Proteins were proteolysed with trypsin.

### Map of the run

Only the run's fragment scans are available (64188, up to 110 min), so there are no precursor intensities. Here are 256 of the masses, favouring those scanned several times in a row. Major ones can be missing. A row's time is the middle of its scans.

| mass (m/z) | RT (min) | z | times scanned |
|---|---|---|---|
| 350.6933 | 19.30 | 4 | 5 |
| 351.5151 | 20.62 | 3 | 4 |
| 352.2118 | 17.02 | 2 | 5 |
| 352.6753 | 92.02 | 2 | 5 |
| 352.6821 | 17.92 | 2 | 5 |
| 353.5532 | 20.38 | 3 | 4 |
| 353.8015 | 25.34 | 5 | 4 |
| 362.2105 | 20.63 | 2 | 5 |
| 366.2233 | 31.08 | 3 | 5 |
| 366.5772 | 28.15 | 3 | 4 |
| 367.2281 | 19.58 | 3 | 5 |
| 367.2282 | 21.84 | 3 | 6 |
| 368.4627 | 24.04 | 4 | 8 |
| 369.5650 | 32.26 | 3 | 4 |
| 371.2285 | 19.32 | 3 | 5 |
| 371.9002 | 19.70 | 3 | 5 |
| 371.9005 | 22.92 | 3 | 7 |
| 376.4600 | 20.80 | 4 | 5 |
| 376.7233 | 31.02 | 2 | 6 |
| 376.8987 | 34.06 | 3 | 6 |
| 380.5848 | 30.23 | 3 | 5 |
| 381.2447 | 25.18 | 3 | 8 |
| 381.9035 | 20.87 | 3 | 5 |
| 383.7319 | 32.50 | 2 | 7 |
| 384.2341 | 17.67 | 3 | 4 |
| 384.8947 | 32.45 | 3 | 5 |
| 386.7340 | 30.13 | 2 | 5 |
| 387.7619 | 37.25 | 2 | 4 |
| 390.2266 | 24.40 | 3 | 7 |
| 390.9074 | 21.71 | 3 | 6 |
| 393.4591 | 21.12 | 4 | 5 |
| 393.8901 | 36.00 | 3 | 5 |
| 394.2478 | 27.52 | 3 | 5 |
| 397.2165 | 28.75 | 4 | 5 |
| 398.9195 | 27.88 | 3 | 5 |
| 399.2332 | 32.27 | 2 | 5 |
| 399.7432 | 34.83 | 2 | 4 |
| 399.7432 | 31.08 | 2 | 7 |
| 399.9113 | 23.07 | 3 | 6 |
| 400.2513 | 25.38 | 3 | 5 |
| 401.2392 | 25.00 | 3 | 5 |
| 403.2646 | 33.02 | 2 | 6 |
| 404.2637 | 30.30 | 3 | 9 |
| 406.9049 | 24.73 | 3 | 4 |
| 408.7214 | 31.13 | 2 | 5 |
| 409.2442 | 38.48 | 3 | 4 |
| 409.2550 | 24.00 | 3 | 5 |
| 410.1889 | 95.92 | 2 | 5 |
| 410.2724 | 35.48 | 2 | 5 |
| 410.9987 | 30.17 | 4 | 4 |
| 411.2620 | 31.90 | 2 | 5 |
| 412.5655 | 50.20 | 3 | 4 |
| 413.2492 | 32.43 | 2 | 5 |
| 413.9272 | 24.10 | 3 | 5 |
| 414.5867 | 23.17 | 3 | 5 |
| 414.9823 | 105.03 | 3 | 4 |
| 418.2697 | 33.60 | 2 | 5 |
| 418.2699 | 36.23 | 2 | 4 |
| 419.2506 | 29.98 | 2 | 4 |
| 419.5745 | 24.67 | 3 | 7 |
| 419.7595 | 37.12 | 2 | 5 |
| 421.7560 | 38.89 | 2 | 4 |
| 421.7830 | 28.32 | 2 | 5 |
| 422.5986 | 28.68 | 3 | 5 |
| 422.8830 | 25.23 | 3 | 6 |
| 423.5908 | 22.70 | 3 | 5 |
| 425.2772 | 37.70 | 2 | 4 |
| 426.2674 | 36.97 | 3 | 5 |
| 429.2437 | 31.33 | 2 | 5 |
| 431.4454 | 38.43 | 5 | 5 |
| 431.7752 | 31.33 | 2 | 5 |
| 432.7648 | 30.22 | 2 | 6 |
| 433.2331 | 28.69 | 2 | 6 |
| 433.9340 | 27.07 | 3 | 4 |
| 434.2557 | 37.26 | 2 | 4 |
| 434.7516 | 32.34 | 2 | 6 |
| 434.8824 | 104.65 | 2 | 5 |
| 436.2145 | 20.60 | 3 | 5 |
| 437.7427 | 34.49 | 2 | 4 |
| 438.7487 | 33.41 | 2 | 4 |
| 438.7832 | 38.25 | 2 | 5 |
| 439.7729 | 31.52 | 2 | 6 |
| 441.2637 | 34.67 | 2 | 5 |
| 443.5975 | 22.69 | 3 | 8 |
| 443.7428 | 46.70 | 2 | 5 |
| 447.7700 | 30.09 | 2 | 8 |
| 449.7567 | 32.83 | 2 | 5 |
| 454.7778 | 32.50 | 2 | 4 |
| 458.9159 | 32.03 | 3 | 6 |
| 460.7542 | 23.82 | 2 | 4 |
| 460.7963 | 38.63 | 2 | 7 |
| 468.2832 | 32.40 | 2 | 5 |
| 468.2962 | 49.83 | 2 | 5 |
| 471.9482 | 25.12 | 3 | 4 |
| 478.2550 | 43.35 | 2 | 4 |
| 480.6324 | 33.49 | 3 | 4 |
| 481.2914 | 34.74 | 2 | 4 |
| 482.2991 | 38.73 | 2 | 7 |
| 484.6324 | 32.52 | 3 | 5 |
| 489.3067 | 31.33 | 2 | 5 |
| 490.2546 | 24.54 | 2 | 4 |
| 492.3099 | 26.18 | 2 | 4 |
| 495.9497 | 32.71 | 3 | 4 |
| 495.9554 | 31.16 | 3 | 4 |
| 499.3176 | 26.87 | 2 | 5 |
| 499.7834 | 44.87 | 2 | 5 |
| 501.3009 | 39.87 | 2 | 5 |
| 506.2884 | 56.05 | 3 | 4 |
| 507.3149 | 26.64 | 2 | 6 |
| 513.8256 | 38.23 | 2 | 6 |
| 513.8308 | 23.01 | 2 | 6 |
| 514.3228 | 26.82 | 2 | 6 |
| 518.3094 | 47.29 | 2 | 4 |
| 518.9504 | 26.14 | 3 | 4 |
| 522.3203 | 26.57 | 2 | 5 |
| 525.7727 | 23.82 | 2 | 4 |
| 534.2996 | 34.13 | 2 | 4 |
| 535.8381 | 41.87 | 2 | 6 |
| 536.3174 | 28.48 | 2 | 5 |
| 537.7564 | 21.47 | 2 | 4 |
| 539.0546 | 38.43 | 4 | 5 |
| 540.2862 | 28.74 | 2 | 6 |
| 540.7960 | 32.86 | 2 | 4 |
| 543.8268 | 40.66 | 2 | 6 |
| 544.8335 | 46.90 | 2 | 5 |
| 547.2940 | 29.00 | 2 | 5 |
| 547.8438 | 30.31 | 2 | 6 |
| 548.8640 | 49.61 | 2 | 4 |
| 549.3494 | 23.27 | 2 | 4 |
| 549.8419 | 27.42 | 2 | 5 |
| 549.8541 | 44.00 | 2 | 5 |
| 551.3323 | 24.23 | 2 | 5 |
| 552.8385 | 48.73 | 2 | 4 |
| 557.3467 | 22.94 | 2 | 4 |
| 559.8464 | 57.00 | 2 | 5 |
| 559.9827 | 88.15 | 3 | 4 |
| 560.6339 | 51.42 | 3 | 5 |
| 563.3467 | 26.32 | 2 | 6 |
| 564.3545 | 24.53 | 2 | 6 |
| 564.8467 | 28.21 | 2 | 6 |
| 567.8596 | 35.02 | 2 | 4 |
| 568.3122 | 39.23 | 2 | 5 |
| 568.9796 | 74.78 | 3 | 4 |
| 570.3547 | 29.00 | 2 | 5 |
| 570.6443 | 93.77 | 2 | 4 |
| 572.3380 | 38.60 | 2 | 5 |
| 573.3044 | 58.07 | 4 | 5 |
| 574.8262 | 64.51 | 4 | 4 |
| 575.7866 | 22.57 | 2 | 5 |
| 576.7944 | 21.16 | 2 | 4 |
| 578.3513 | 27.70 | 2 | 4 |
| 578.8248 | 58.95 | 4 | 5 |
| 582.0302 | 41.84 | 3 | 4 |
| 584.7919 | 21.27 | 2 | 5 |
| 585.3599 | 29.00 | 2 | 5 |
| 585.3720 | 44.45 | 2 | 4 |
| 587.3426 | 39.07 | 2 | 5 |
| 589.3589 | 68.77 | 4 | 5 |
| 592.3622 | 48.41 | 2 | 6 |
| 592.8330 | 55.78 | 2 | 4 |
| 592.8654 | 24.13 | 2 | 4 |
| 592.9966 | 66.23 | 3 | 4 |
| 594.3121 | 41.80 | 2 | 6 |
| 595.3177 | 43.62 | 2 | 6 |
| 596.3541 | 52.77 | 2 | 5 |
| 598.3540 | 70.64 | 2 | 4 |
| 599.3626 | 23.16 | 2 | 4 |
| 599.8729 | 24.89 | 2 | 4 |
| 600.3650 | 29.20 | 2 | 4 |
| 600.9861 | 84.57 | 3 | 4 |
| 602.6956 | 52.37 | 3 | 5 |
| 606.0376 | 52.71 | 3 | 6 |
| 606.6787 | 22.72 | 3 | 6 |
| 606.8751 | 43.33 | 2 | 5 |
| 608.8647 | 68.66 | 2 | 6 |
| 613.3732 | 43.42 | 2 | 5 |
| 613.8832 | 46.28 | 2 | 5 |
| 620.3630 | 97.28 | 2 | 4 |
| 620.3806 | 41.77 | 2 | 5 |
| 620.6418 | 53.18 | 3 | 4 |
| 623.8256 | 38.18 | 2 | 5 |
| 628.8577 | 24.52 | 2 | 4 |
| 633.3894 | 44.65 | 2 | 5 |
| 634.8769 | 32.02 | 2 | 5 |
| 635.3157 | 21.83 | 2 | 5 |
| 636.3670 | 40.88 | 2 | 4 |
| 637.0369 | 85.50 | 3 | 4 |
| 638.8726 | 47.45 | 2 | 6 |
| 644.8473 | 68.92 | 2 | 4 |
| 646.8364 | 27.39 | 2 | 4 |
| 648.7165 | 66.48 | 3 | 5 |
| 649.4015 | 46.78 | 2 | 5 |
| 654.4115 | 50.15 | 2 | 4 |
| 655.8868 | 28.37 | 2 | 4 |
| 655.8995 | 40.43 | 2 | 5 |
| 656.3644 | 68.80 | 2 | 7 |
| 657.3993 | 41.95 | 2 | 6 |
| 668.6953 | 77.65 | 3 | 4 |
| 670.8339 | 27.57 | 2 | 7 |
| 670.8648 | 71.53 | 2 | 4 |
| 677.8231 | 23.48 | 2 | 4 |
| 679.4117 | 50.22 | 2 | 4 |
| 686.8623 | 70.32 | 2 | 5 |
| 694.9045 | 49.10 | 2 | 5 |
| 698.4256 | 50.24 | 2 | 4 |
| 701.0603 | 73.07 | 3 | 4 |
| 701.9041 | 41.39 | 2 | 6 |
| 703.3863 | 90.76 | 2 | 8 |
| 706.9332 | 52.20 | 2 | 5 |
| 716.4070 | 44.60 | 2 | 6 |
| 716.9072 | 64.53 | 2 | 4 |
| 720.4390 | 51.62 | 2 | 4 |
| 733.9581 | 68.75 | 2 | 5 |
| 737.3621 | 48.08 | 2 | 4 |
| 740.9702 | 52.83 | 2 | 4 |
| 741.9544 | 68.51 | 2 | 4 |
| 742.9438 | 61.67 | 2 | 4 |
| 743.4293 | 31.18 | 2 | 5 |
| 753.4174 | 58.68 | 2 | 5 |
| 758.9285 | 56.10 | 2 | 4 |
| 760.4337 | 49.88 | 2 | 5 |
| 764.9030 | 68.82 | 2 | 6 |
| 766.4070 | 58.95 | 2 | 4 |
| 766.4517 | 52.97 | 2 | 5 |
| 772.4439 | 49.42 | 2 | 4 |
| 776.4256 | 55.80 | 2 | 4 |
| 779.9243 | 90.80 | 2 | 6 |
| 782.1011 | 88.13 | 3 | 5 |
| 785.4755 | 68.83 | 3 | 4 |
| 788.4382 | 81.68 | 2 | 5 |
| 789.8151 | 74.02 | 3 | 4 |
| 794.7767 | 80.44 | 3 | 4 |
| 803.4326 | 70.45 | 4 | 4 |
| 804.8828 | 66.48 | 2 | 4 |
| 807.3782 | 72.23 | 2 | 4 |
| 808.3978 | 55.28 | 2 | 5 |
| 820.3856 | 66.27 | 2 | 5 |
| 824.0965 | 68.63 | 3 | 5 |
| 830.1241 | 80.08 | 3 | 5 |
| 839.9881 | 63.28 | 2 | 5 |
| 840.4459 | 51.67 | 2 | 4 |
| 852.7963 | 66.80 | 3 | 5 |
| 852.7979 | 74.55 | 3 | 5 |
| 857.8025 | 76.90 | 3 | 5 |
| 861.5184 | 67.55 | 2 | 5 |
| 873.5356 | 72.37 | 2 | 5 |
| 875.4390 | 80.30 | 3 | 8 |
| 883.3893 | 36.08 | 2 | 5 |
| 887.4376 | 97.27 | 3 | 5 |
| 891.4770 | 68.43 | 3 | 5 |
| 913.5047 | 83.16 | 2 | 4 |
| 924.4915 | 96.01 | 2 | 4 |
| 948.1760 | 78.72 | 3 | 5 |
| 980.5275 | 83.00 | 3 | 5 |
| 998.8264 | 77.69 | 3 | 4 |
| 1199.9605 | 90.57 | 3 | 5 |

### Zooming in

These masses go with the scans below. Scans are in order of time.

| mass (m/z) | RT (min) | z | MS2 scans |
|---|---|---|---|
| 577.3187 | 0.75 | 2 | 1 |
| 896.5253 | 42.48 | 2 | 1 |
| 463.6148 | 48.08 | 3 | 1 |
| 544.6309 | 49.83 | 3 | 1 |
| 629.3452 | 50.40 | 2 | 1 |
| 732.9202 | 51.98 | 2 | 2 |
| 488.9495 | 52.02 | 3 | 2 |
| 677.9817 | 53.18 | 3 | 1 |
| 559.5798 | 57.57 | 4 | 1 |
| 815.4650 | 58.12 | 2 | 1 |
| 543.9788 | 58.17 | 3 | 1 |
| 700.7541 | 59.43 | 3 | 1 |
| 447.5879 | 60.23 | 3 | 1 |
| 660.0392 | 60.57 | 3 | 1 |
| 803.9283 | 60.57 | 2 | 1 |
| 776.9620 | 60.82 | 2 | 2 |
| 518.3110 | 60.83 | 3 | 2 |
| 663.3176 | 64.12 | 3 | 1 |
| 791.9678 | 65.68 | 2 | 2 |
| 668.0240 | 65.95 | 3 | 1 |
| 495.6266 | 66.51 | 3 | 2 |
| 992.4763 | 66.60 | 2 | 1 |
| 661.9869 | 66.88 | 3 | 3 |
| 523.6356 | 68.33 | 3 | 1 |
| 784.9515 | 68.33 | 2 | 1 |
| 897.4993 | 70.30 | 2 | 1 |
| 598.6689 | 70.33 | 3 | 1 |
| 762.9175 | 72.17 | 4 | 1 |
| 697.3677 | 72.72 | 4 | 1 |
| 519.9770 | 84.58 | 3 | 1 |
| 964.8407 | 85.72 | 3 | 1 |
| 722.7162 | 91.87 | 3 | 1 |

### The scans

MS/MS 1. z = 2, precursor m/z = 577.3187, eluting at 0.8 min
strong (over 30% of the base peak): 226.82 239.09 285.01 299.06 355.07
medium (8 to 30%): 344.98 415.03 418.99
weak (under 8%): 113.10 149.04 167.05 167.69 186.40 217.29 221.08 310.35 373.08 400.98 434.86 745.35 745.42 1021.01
Suggested sequence: unidentified

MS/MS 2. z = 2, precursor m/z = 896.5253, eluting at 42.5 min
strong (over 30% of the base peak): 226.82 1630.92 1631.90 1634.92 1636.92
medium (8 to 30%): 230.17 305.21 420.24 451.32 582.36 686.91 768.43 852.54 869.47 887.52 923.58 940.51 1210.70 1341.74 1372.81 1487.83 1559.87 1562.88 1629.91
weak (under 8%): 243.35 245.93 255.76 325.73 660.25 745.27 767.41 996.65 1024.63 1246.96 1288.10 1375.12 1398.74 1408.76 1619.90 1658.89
Suggested sequence: [TMTpro]-DK[TMTpro]ATGEMK[TMTpro]
Chance of being right: 99%
Identified fragments: b6 = 1210.70; y7 2+ = 686.91; b3 = 923.58; y1 = 451.32; y4 = 768.43; b1 = 420.24; b2 = 852.54; p-H2O 2+ = 887.52; tag ion = 305.21; y6 = 940.51; y5 = 869.47; y2 = 582.36; b7 = 1341.74; y7 = 1372.81; b4 = 1024.63

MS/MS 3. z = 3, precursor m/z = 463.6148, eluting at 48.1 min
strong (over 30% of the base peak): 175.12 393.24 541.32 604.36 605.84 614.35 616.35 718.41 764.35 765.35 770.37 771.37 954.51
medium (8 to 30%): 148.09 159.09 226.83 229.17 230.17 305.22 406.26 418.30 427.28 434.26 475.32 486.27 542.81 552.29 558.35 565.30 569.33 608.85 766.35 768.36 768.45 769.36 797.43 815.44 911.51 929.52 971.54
Suggested sequence: [TMTpro]-IGENINIRR
Chance of being right: 99%
Identified fragments: y1 = 175.12; y8-NH3 = 954.51; b4 = 718.41; y4-NH3 = 541.32; b3 = 604.36; y6 2+ = 393.24; b1 = 418.30; y8 = 971.54; b2 = 475.32; y8 2+ = 486.27; y4 = 558.35; y3-NH3 = 427.28; y6-NH3 = 768.45; tag ion = 305.22

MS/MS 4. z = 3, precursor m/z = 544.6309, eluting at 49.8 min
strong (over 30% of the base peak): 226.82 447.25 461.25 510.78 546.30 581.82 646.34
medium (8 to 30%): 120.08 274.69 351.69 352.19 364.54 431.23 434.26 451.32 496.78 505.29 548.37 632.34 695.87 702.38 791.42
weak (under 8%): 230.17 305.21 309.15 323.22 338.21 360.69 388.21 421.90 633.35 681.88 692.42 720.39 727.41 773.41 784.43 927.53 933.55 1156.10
Suggested sequence: unidentified

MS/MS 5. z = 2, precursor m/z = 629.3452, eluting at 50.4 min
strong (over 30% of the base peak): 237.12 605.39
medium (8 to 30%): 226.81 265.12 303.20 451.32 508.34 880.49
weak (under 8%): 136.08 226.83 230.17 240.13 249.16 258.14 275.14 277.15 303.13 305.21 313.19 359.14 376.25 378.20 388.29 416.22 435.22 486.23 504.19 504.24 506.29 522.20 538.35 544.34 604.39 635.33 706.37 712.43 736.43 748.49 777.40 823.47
Suggested sequence: TYIGSMPGK[TMTpro]
Chance of being right: 99%
Identified fragments: y3 = 605.39; a2 = 237.12; b2 = 265.12; y1 = 451.32; y2 = 508.34; y6 = 880.49; y4 = 736.43; internal-IGS = 258.14; y5 = 823.47; immonium Y = 136.08; tag ion = 305.21; internal-IGS-H2O = 240.13; internal-YI-CO = 249.16; internal-YI = 277.15; b3 = 378.20; b5-H2O = 504.24; b4 = 435.22

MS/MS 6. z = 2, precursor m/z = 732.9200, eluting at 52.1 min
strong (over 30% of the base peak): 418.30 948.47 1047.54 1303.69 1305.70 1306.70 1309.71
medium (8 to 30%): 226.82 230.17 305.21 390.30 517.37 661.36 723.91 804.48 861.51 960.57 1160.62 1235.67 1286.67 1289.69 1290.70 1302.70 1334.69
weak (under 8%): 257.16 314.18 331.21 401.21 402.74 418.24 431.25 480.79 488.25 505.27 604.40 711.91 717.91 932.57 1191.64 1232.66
Suggested sequence: [TMTpro]-IVSEAGVSSGVR
Chance of being right: 99%
Identified fragments: y11 = 1047.54; b1 = 418.30; y10 = 948.47; a1 = 390.30; b2 = 517.37; p-H2O 2+ = 723.91; tag ion = 305.21; b7 = 960.57; b5 = 804.48; y7 = 661.36; b3 = 604.40; y5-NH3 = 488.25; b10 = 1191.64; y3-NH3 = 314.18; y4 = 418.24; y5 = 505.27; y4-NH3 = 401.21; y2-NH3 = 257.16; y3 = 331.21; a7 = 932.57

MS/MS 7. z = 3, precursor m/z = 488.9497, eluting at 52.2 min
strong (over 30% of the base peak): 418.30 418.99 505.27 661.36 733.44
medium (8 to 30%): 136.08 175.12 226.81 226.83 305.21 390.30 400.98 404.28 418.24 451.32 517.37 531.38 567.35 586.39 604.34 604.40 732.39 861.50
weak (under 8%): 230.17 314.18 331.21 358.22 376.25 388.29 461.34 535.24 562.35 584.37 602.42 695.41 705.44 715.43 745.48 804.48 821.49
The same neutral mass as scan 6, in a different charge state and at about the same time. Recurring here: scan 6's b1, b2, b3, b5, y3, y4, y5 and y7.
Suggested sequence: [TMTpro]-IVSEAGVSSGVR
Chance of being right: 99%
Identified fragments: b1 = 418.30; y5 = 505.27; y7 = 661.36; b4 = 733.44; b2 = 517.37; a1 = 390.30; b3-H2O = 586.39; b6 = 861.50; b3 = 604.40; y4 = 418.24; y8 = 732.39; tag ion = 305.21; y1 = 175.12; y6 = 604.34; b4-H2O = 715.43; y3 = 331.21; a4 = 705.44; b5 = 804.48; y3-NH3 = 314.18

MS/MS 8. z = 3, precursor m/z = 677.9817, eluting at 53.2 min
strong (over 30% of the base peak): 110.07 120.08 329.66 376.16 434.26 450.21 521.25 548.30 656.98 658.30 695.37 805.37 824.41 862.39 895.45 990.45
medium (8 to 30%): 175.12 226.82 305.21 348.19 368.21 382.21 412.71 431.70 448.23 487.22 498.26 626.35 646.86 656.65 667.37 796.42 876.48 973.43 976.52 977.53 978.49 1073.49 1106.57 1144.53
Suggested sequence: [TMTpro]-ENFEAM[Oxidation]QGFHAGW[Dioxidation]R
Chance of being right: 90%
Identified fragments: b2 = 548.30; y4 = 521.25; b4 = 824.41; b3 = 695.37; y7 = 862.39; y5 = 658.30; b5 = 895.45; immonium H = 110.07; immonium F = 120.08; y3 = 450.21; y5 2+ = 329.66; y8 = 990.45; y2-NH3 = 376.16; y6 = 805.37; p-CH4SO 3+ iso1 = 656.98; b1 = 434.26; y8-NH3 = 973.43; y9-CH4SO = 1073.49; a3 = 667.37; y10-CH4SO = 1144.53; y8-NH3 2+ = 487.22; p-CH4SO 3+ = 656.65; y1 = 175.12; a4 = 796.42; y7 2+ = 431.70; b6-CH4SO = 978.49; tag ion = 305.21

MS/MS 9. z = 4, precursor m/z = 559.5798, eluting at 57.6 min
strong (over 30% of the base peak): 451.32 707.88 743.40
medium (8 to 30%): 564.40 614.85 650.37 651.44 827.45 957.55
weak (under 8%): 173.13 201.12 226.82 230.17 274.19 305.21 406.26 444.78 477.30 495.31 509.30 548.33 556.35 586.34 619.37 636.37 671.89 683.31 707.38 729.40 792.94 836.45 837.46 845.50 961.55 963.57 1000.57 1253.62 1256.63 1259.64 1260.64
Suggested sequence: [TMTpro]-TAAAIREPGGADAVSLK[TMTpro]
Chance of being right: 99%
Identified fragments: b12 2+ = 707.88; y1 = 451.32; b13 2+ = 743.40; y3 = 651.44; y2 = 564.40; b10 2+ = 614.85; b15-H2O 2+ = 827.45; b11 2+ = 650.37; internal-SL-CO = 173.13; b14 2+ = 792.94; b3 = 548.33; b7 2+ = 509.30; b4 = 619.37; tag ion = 305.21; b2 = 477.30; b6 2+ = 444.78; internal-SL = 201.12; y7-H2O 2+ = 495.31; b7-NH3 = 1000.57; b15 2+ = 836.45; b1 = 406.26; b9 2+ = 586.34

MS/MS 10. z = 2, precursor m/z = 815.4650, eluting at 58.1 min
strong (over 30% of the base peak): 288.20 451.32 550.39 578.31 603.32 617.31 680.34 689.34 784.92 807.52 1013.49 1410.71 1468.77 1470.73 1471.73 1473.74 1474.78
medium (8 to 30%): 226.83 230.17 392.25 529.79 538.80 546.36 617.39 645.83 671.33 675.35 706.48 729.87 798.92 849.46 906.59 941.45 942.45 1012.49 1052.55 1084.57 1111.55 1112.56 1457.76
Suggested sequence: [TMTpro]-AGIAINGSAPADIR
Chance of being right: 60%
Identified fragments: y2 = 288.20; b4 = 617.39; y11 = 1084.57; b3 = 546.36

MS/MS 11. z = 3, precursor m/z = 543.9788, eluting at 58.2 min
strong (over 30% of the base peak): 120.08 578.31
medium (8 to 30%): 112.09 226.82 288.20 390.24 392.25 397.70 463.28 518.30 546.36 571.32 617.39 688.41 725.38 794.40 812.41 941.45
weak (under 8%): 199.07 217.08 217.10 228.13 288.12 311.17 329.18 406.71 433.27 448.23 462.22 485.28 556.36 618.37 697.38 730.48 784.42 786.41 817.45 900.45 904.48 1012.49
Suggested sequence: [TMTpro]-AGIAINGSAPADIR
Chance of being right: 99%
Identified fragments: b4 = 617.39; y2 = 288.20; b3 = 546.36; immonium R-NH3 = 112.09; y5 = 571.32; b2 = 433.27; y9 = 900.45; y8 = 786.41; b5 = 730.48

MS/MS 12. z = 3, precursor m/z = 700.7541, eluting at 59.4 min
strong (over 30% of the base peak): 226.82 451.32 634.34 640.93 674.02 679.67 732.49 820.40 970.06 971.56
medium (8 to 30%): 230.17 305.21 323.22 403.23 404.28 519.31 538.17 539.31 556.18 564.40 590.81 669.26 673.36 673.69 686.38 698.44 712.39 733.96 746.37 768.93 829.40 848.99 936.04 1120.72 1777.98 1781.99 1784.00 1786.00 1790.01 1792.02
Suggested sequence: [TMTpro]-VDDAN[Deamidated]GK[TMTpro]NILK[TMTpro]
Chance of being right: 50%
Also possible: [TMTpro]-VDDAN[Deamidated]GK[TMTpro]NLLK[TMTpro] - 50%
Leucine and isoleucine cannot be told apart here.
Identified fragments (best match): y6 2+ = 640.93; b5 = 820.40; y1 = 451.32; b3 = 634.34; y7 2+ = 698.44; b1 = 404.28; y2 = 564.40; tag ion = 305.21; y8 2+ = 733.96; b8 2+ = 712.39; b9 2+ = 768.93; b2 = 519.31; y10 2+ = 848.99

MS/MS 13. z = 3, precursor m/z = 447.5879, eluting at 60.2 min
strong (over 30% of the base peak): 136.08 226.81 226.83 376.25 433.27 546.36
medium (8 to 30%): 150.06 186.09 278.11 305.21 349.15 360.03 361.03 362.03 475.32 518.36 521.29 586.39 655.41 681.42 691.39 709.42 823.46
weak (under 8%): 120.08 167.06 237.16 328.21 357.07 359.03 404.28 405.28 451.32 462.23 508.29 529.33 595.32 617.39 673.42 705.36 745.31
Suggested sequence: [TMTpro]-VAAAESFVSR
Chance of being right: 99%
Identified fragments: b3 = 546.36; a3 = 518.36; b2 = 475.32; tag ion = 305.21; y5 = 595.32; b1 = 404.28; immonium F = 120.08; b4 = 617.39; y4 = 508.29

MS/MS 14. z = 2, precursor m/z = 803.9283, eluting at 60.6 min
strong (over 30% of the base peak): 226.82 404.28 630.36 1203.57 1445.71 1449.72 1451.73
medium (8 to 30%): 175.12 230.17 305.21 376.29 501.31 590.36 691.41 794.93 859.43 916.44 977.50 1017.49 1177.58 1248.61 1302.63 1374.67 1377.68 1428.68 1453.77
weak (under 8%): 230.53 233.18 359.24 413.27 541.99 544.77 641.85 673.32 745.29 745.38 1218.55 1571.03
Suggested sequence: [TMTpro]-VWTGGGDEAALAR
Chance of being right: 99%
Identified fragments: y12 = 1203.57; b1 = 404.28; y6 = 630.36; y11 = 1017.49; y10 = 916.44; a1 = 376.29; b2 = 590.36; y5 = 501.31; tag ion = 305.21; b3 = 691.41; b7 = 977.50; y1 = 175.12; b10 = 1248.61; p-H2O 2+ = 794.93; y9 = 859.43; b9 = 1177.58; y3 = 359.24; y7 = 745.38

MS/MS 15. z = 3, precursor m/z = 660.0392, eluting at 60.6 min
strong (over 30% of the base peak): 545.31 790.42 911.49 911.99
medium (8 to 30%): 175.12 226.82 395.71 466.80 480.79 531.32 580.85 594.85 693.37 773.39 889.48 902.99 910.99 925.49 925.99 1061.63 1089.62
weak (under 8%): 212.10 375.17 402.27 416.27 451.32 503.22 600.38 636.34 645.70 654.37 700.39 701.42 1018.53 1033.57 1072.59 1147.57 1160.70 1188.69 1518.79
Suggested sequence: [TMTpro]-RGVTLEEVPGGYQLR
Chance of being right: 99%
Identified fragments: y7 = 790.42; b7 2+ = 545.31; y6 = 693.37; b8 2+ = 594.85; b7 = 1089.62; y7 2+ = 395.71; b6 2+ = 480.79; y8 = 889.48; y1 = 175.12; y7-NH3 = 773.39; a7 = 1061.63; y9 = 1018.53; b4-NH3 = 701.42; y5 = 636.34; b8 = 1188.69; b11 2+ = 700.39; a8 = 1160.70; internal-PGGYQ = 503.22; b3-NH3 = 600.38; b7-NH3 = 1072.59; y10 = 1147.57; p-NH3 3+ = 654.37; internal-PGGY = 375.17; internal-PGG = 212.10

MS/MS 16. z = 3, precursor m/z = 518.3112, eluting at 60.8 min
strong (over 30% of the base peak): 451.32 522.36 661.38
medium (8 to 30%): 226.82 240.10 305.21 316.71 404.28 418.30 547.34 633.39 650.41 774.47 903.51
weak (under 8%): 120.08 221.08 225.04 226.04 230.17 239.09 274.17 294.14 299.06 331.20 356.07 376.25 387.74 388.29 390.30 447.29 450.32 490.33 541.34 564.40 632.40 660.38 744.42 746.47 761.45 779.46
Suggested sequence: [TMTpro]-LENLEQAK[TMTpro]
Chance of being right: 99%
Identified fragments: b3 = 661.38; y1 = 451.32; y2 = 522.36; b2 = 547.34; b1 = 418.30; b4 = 774.47; a3 = 633.39; y3 = 650.41; b5 = 903.51; tag ion = 305.21; a4 = 746.47; a1 = 390.30; y4 = 779.46; y3-H2O = 632.40; y4-H2O = 761.45

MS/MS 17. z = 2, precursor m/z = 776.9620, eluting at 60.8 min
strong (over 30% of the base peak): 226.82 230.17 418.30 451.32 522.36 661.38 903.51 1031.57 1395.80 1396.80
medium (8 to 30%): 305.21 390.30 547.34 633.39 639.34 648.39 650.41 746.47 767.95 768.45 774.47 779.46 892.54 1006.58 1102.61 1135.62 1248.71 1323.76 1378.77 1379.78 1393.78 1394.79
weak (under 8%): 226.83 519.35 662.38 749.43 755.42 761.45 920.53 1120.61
Same neutral mass as scan 16, at another charge and at about the same time. The peaks in common include scan 16's b2, b3, b4, b5, y1, y2, y3 and y4.
Suggested sequence: [TMTpro]-LENLEQAK[TMTpro]
Chance of being right: 99%
Identified fragments: b5 = 903.51; b1 = 418.30; y1 = 451.32; y2 = 522.36; b6 = 1031.57; b3 = 661.38; b2 = 547.34; b4 = 774.47; y4 = 779.46; y3 = 650.41; b7 = 1102.61; p-NH3 2+ = 768.45; y7 = 1135.62; tag ion = 305.21; a1 = 390.30; a3 = 633.39; y6 = 1006.58; p-H2O 2+ = 767.95; y5 = 892.54; a4 = 746.47; a2 = 519.35; y4-H2O = 761.45

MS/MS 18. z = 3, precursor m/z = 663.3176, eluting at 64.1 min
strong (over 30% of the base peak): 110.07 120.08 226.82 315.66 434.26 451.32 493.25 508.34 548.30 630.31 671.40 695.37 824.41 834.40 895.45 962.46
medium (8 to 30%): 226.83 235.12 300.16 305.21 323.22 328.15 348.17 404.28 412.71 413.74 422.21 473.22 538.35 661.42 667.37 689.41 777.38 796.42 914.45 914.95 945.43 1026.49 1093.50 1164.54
Compared with scan 8, this peptide measures about 43.99 Da lighter. The peaks in common include that scan's b1, b2, b3, b4 and b5.
Suggested sequence: [TMTpro]-ENFEAMQGFHAGW[Trp->Kynurenin]R
Chance of being right: 85%
Identified fragments: b2 = 548.30; b3 = 695.37; y7 = 834.40; b5 = 895.45; b4 = 824.41; immonium H = 110.07; y4 = 493.25; immonium F = 120.08; y8 = 962.46; y5 = 630.31; b1 = 434.26; y5 2+ = 315.66; y3 = 422.21; y9 = 1093.50; y8-NH3 = 945.43; y6 = 777.38; y10 = 1164.54; b6 = 1026.49; a3 = 667.37; y8-NH3 2+ = 473.22; tag ion = 305.21; a4 = 796.42; y2-NH3 = 348.17

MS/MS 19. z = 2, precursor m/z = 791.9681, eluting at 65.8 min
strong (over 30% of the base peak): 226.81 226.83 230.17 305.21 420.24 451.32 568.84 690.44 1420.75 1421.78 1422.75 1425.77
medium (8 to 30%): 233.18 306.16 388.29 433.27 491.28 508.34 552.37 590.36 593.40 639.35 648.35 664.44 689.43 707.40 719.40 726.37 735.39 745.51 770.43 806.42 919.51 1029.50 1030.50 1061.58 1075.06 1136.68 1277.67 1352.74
Suggested sequence: [TMTpro]-DLDSAIAAAK[TMTpro]
Chance of being right: 99%
Identified fragments: y1 = 451.32; tag ion = 305.21; b1 = 420.24; b5 = 806.42; b3 = 648.35; b8 = 1061.58; b6 = 919.51; b4 = 735.39; y4 = 664.44; y3 = 593.40

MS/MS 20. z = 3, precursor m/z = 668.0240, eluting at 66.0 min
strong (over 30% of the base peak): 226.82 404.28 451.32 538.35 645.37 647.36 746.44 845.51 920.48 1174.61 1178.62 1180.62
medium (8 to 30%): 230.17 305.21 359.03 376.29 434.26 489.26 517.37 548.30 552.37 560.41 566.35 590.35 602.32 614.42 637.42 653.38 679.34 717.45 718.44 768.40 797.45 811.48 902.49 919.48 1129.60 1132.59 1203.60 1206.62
Suggested sequence: [TMTpro]-NEMLQGVEGGMTK[TMTpro]
Chance of being right: 90%
Identified fragments: y1 = 451.32; b5 = 920.48; b3 = 679.34; y2 = 552.37; tag ion = 305.21; b2 = 548.30; y5 = 797.45

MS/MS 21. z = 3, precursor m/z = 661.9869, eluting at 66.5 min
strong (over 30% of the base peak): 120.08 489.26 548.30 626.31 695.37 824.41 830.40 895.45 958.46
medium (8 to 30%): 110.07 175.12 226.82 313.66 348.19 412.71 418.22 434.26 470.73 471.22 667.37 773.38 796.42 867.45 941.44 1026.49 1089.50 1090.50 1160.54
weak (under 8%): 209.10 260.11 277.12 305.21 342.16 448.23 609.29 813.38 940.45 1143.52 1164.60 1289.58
Relative to scan 18, this peptide measures about 3.99 Da lighter. Shared peaks include scan 18's b1, b2, b3, b4, b5 and b6. Moved by the same mass, divided by the ion's charge: that scan's y3 to 418.22, y4 to 489.26, y5 to 626.31, y5 2+ to 313.66, y6 to 773.38.
Suggested sequence: [TMTpro]-ENFEAMQGFHAGWR
Chance of being right: 99%
Identified fragments: b2 = 548.30; b5 = 895.45; y7 = 830.40; b3 = 695.37; b4 = 824.41; y4 = 489.26; y8 = 958.46; immonium F = 120.08; y5 = 626.31; y3 = 418.22; b1 = 434.26; y8-NH3 = 941.44; y10 = 1160.54; a3 = 667.37; y5 2+ = 313.66; y9 iso1 = 1090.50; y9 = 1089.50; immonium H = 110.07; b6 = 1026.49; y6 = 773.38; y8-NH3 2+ = 471.22; y1 = 175.12; a5 = 867.45; y11 = 1289.58; y5-NH3 = 609.29; internal-GFH = 342.16; internal-FE = 277.12; y7-NH3 = 813.38; internal-MQ = 260.11; internal-HA = 209.10; y10-NH3 = 1143.52; tag ion = 305.21

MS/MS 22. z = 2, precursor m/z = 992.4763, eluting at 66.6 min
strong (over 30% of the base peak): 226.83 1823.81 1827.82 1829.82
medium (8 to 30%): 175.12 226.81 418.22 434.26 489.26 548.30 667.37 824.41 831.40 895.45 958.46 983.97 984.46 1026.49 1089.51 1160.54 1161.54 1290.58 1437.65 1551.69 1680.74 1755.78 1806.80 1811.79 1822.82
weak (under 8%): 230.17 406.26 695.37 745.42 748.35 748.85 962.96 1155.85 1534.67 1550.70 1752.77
Same neutral mass as scan 21, at another charge and at about the same time. The peaks in common include scan 21's b5, b6, y1, y3, y4, y8, y9 and y10.
Suggested sequence: [TMTpro]-ENFEAMQGFHAGWR
Chance of being right: 99%
Identified fragments: b1 = 434.26; y10 = 1160.54; b4 = 824.41; b2 = 548.30; b6 = 1026.49; a3 = 667.37; y9 = 1089.51; b5 = 895.45; y4 = 489.26; p-NH3 2+ = 983.97; y1 = 175.12; y8 = 958.46; y3 = 418.22; a1 = 406.26; b3 = 695.37; y13 = 1550.70; b10 2+ iso1 = 748.85; b10 2+ = 748.35

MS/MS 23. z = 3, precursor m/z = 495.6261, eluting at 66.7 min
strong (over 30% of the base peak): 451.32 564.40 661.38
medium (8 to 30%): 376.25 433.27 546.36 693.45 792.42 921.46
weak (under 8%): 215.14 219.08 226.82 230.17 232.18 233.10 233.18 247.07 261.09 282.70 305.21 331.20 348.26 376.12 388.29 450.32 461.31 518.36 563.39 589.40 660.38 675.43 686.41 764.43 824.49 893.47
Suggested sequence: [TMTpro]-AGIDMELK[TMTpro]
Chance of being right: 99%
Identified fragments: b4 = 661.38; y1 = 451.32; y2 = 564.40; b2 = 433.27; b5 = 792.42; b3 = 546.36; b6 = 921.46; b1 = 376.25; y3 = 693.45; a3 = 518.36; y3-H2O = 675.43; tag ion = 305.21; internal-DM-CO = 219.08; internal-ME = 261.09; a5 = 764.43; a6 = 893.47; y2 2+ = 282.70; internal-DM = 247.07; internal-ME-CO = 233.10; a1 = 348.26; internal-DME = 376.12; y4 = 824.49

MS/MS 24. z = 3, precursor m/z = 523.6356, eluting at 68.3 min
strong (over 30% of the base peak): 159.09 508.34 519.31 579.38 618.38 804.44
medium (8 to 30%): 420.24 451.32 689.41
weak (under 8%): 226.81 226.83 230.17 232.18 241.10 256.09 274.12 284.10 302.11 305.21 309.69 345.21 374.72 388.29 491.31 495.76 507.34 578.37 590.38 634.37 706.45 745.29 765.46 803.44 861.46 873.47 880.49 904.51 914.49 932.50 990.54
Suggested sequence: [TMTpro]-DVVADWAGK[TMTpro]
Chance of being right: 99%
Identified fragments: b5 = 804.44; y2 = 508.34; immonium W = 159.09; b2 = 519.31; y3 = 579.38; b3 = 618.38; b1 = 420.24; b4 = 689.41; y1 = 451.32; internal-DW-CO = 274.12; a2 = 491.31; tag ion = 305.21; internal-DW = 302.11; a3 = 590.38; y5 = 880.49; y4 = 765.46; y4-NH3 2+ = 374.72

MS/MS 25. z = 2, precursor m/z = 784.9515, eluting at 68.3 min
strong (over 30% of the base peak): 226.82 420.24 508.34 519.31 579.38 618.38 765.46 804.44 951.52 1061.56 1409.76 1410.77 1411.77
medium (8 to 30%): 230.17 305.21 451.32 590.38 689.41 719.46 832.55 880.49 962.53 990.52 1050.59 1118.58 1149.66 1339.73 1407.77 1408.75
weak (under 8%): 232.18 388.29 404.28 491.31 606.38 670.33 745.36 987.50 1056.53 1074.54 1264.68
Same neutral mass as scan 24, at another charge and at about the same time. Shared peaks include scan 24's b3, b4, b5, y1, y2, y3, y4 and y5.
Suggested sequence: [TMTpro]-DVVADWAGK[TMTpro]
Chance of being right: 99%
Identified fragments: b5 = 804.44; b1 = 420.24; y4 = 765.46; y2 = 508.34; b3 = 618.38; b2 = 519.31; y3 = 579.38; y6 = 951.52; b7 = 1061.56; b6 = 990.52; y1 = 451.32; b4 = 689.41; y5 = 880.49; y7 = 1050.59; tag ion = 305.21; a3 = 590.38; y8 = 1149.66; a6 = 962.53; b8 = 1118.58; a2 = 491.31

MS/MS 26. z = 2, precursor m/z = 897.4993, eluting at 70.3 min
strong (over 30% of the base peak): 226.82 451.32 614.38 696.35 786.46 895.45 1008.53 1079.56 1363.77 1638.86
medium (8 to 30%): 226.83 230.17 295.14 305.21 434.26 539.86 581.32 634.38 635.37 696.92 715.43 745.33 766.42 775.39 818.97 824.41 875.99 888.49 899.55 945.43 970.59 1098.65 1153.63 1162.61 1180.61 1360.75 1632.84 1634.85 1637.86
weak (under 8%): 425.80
Suggested sequence: [TMTpro]-EFDQALATYK[TMTpro]
Chance of being right: 99%
Identified fragments: b5 = 895.45; b3 = 696.35; b6 = 1008.53; y2 = 614.38; y4 = 786.46; b7 = 1079.56; y1 = 451.32; y3 = 715.43; b1 = 434.26; b4 = 824.41; y5 = 899.55; tag ion = 305.21; p-H2O 2+ = 888.49; y7 = 1098.65; y9 = 1360.75; b8 = 1180.61; b8-H2O = 1162.61; b2 = 581.32; y6 = 970.59

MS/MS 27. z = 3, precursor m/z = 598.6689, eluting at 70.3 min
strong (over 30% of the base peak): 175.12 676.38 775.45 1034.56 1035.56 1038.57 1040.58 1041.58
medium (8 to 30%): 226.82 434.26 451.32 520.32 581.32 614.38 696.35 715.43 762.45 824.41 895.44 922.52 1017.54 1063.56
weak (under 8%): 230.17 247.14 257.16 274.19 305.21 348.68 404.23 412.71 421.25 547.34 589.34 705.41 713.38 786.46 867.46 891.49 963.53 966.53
The same neutral mass as scan 26, in a different charge state and at about the same time. Recurring here: that scan's b2, b3, b4, b5, y1, y2, y3 and y4.
Suggested sequence: [TMTpro]-EFDQALATYK[TMTpro]
Chance of being right: 90%
Identified fragments: b1 = 434.26; b5 = 895.44; y1 = 451.32; b3 = 696.35; y2 = 614.38; b2 = 581.32; y3 = 715.43; b4 = 824.41; y4 = 786.46; tag ion = 305.21
Further peaks fit a co-eluting peptide: [TMTpro]-ELEVFVR/2 at m/z 598.35, with y1 = 175.12; y2 = 274.19; y3 = 421.25; y4 = 520.32; b2 = 547.34; b3 = 676.38; y6 = 762.45; b4 = 775.45; b5 = 922.52

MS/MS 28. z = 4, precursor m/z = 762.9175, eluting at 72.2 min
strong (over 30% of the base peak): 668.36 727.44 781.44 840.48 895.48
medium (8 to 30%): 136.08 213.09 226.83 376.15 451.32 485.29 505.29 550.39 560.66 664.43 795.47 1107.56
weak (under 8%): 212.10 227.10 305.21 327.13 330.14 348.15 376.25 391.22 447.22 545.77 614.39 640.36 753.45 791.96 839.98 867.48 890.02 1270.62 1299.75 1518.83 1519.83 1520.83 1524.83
Suggested sequence: [TMTpro]-AEYINPDYVPEPEK[TMTpro]MNVK[TMTpro]
Chance of being right: 99%
Identified fragments: y9 2+ = 840.48; b5 = 895.48; b3 = 668.36; y7 2+ = 727.44; b4 = 781.44; internal-PD = 213.09; y1 = 451.32; y7 3+ = 485.29; b7 = 1107.56; b2 = 505.29; internal-PDY = 376.15; immonium Y = 136.08; y9 3+ = 560.66; y3 = 664.43; y2 = 550.39; y4 = 795.47; y5 2+ = 614.39; internal-NPD = 327.13; p 2+ = 1524.83; y10 2+ = 890.02; internal-PE = 227.10; b1 = 376.25; a3 = 640.36; y8 2+ = 791.96; a5 = 867.48; tag ion = 305.21; a4 = 753.45; b8 = 1270.62; internal-NP = 212.10

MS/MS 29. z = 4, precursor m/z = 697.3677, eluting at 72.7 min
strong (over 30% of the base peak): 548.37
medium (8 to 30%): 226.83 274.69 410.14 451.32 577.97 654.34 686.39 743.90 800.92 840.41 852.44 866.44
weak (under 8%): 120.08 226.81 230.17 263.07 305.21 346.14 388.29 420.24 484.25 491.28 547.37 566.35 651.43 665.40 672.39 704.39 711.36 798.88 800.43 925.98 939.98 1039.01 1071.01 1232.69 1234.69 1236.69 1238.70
Suggested sequence: [TMTpro]-DAYGEVK[TMTpro]EN[Deamidated]MFMDVPK[TMTpro]
Chance of being right: 85%
Identified fragments: y2 = 548.37; y1 = 451.32; b7 2+ = 686.39; b5 = 840.41; y2 2+ = 274.69; b3 = 654.34; immonium F = 120.08; b4 = 711.36; b2 = 491.28; b1 = 420.24; tag ion = 305.21

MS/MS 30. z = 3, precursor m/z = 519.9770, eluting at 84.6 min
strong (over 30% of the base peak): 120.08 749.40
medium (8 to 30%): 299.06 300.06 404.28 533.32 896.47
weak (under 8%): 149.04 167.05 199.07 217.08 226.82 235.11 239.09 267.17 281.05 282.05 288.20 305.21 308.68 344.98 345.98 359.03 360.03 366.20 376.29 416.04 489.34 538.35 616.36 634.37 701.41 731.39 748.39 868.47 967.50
Suggested sequence: [TMTpro]-ALPDIEVIDLR
Chance of being right: 90%
Identified fragments: b4 = 701.41; b2 = 489.34; y2 = 288.20; tag ion = 305.21

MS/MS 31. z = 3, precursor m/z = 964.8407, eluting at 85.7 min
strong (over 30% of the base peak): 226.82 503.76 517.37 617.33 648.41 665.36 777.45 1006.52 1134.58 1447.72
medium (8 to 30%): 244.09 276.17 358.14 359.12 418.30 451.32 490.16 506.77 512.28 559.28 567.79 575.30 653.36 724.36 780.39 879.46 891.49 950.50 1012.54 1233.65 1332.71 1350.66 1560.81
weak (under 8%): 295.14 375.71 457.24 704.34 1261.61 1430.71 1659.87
Suggested sequence: [TMTpro]-LVMENDQVVLPSQGQAVDFLETR
Chance of being right: 99%
Identified fragments: y13 = 1447.72; b3 = 648.41; b2 = 517.37; b4 = 777.45; b7 = 1134.58; y5 = 665.36; b6 = 1006.52; b8 = 1233.65; b9 = 1332.71; b1 = 418.30; y8 = 950.50; y6 = 780.39; b5 = 891.49; y14 = 1560.81; internal-MEND = 490.16; internal-NDQ = 358.14; y13 2+ = 724.36; internal-END = 359.12; y10-H2O 2+ = 559.28; y12 = 1350.66; internal-EN = 244.09; y7 = 879.46; y2 = 276.17; y15 = 1659.87
Further peaks fit a co-eluting peptide: [TMTpro]-FSNPYVSAELGYTDEVIEPAMTR/3 at m/z 965.15, with y5 = 575.30; b3 = 653.36; y6 = 704.34; b6 = 1012.54; y11 = 1261.61

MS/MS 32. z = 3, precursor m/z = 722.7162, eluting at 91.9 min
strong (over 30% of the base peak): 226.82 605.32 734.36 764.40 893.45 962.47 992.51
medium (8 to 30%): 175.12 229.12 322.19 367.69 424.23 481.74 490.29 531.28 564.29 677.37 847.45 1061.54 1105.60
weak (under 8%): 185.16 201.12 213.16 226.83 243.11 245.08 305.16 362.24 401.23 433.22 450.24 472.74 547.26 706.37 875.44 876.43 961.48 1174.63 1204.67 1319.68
Suggested sequence: [TMTpro]-GQDELDVLVESINQFR
Chance of being right: 99%
Identified fragments: b6 = 962.47; b4 = 734.36; y7 = 893.45; y8 = 992.51; y6 = 764.40; b3 = 605.32; b7 = 1061.54; y9 = 1105.60; y4 = 564.29; b2 = 490.29; y5 = 677.37; b5 = 847.45; internal-LD = 229.12; y1 = 175.12; y2 = 322.19; b8 = 1174.63; b1 = 362.24; internal-VL-CO = 185.16; y7-H2O = 875.44; internal-NQ = 243.11; internal-DE = 245.08; y2-NH3 = 305.16; y3 = 450.24; a4 = 706.37; y4-NH3 = 547.26; y10 = 1204.67; y11 = 1319.68; y3-NH3 = 433.22; internal-SI = 201.12; internal-VL = 213.16

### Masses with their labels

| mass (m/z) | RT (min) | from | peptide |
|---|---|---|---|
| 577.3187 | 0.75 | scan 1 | unknown |
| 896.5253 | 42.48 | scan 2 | [TMTpro]-DK[TMTpro]ATGEMK[TMTpro] |
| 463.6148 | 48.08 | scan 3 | [TMTpro]-IGENINIRR |
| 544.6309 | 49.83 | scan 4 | unknown |
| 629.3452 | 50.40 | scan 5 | TYIGSMPGK[TMTpro] |
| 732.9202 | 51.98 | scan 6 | [TMTpro]-IVSEAGVSSGVR |
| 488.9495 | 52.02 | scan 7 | [TMTpro]-IVSEAGVSSGVR |
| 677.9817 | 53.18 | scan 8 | [TMTpro]-ENFEAM[Oxidation]QGFHAGW[Dioxidation]R |
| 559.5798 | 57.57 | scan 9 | [TMTpro]-TAAAIREPGGADAVSLK[TMTpro] |
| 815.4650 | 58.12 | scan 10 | [TMTpro]-AGIAINGSAPADIR (uncertain) |
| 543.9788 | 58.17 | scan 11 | [TMTpro]-AGIAINGSAPADIR |
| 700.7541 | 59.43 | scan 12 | [TMTpro]-VDDAN[Deamidated]GK[TMTpro]NILK[TMTpro] (I or L uncertain) |
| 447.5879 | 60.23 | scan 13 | [TMTpro]-VAAAESFVSR |
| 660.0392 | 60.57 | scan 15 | [TMTpro]-RGVTLEEVPGGYQLR |
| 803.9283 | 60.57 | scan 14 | [TMTpro]-VWTGGGDEAALAR |
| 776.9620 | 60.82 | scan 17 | [TMTpro]-LENLEQAK[TMTpro] |
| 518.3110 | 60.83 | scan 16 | [TMTpro]-LENLEQAK[TMTpro] |
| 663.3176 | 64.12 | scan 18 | [TMTpro]-ENFEAMQGFHAGW[Trp->Kynurenin]R |
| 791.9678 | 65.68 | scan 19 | [TMTpro]-DLDSAIAAAK[TMTpro] |
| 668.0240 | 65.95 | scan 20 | [TMTpro]-NEMLQGVEGGMTK[TMTpro] |
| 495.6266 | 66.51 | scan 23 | [TMTpro]-AGIDMELK[TMTpro] |
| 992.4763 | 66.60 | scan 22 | [TMTpro]-ENFEAMQGFHAGWR |
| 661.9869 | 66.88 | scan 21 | [TMTpro]-ENFEAMQGFHAGWR |
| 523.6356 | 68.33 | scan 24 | [TMTpro]-DVVADWAGK[TMTpro] |
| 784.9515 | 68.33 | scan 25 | [TMTpro]-DVVADWAGK[TMTpro] |
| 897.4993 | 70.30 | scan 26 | [TMTpro]-EFDQALATYK[TMTpro] |
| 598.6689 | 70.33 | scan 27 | [TMTpro]-EFDQALATYK[TMTpro] |
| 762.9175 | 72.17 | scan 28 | [TMTpro]-AEYINPDYVPEPEK[TMTpro]MNVK[TMTpro] |
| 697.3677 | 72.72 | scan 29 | [TMTpro]-DAYGEVK[TMTpro]EN[Deamidated]MFMDVPK[TMTpro] |
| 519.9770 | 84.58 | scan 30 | [TMTpro]-ALPDIEVIDLR |
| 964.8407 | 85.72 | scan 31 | [TMTpro]-LVMENDQVVLPSQGQAVDFLETR |
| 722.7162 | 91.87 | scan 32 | [TMTpro]-GQDELDVLVESINQFR |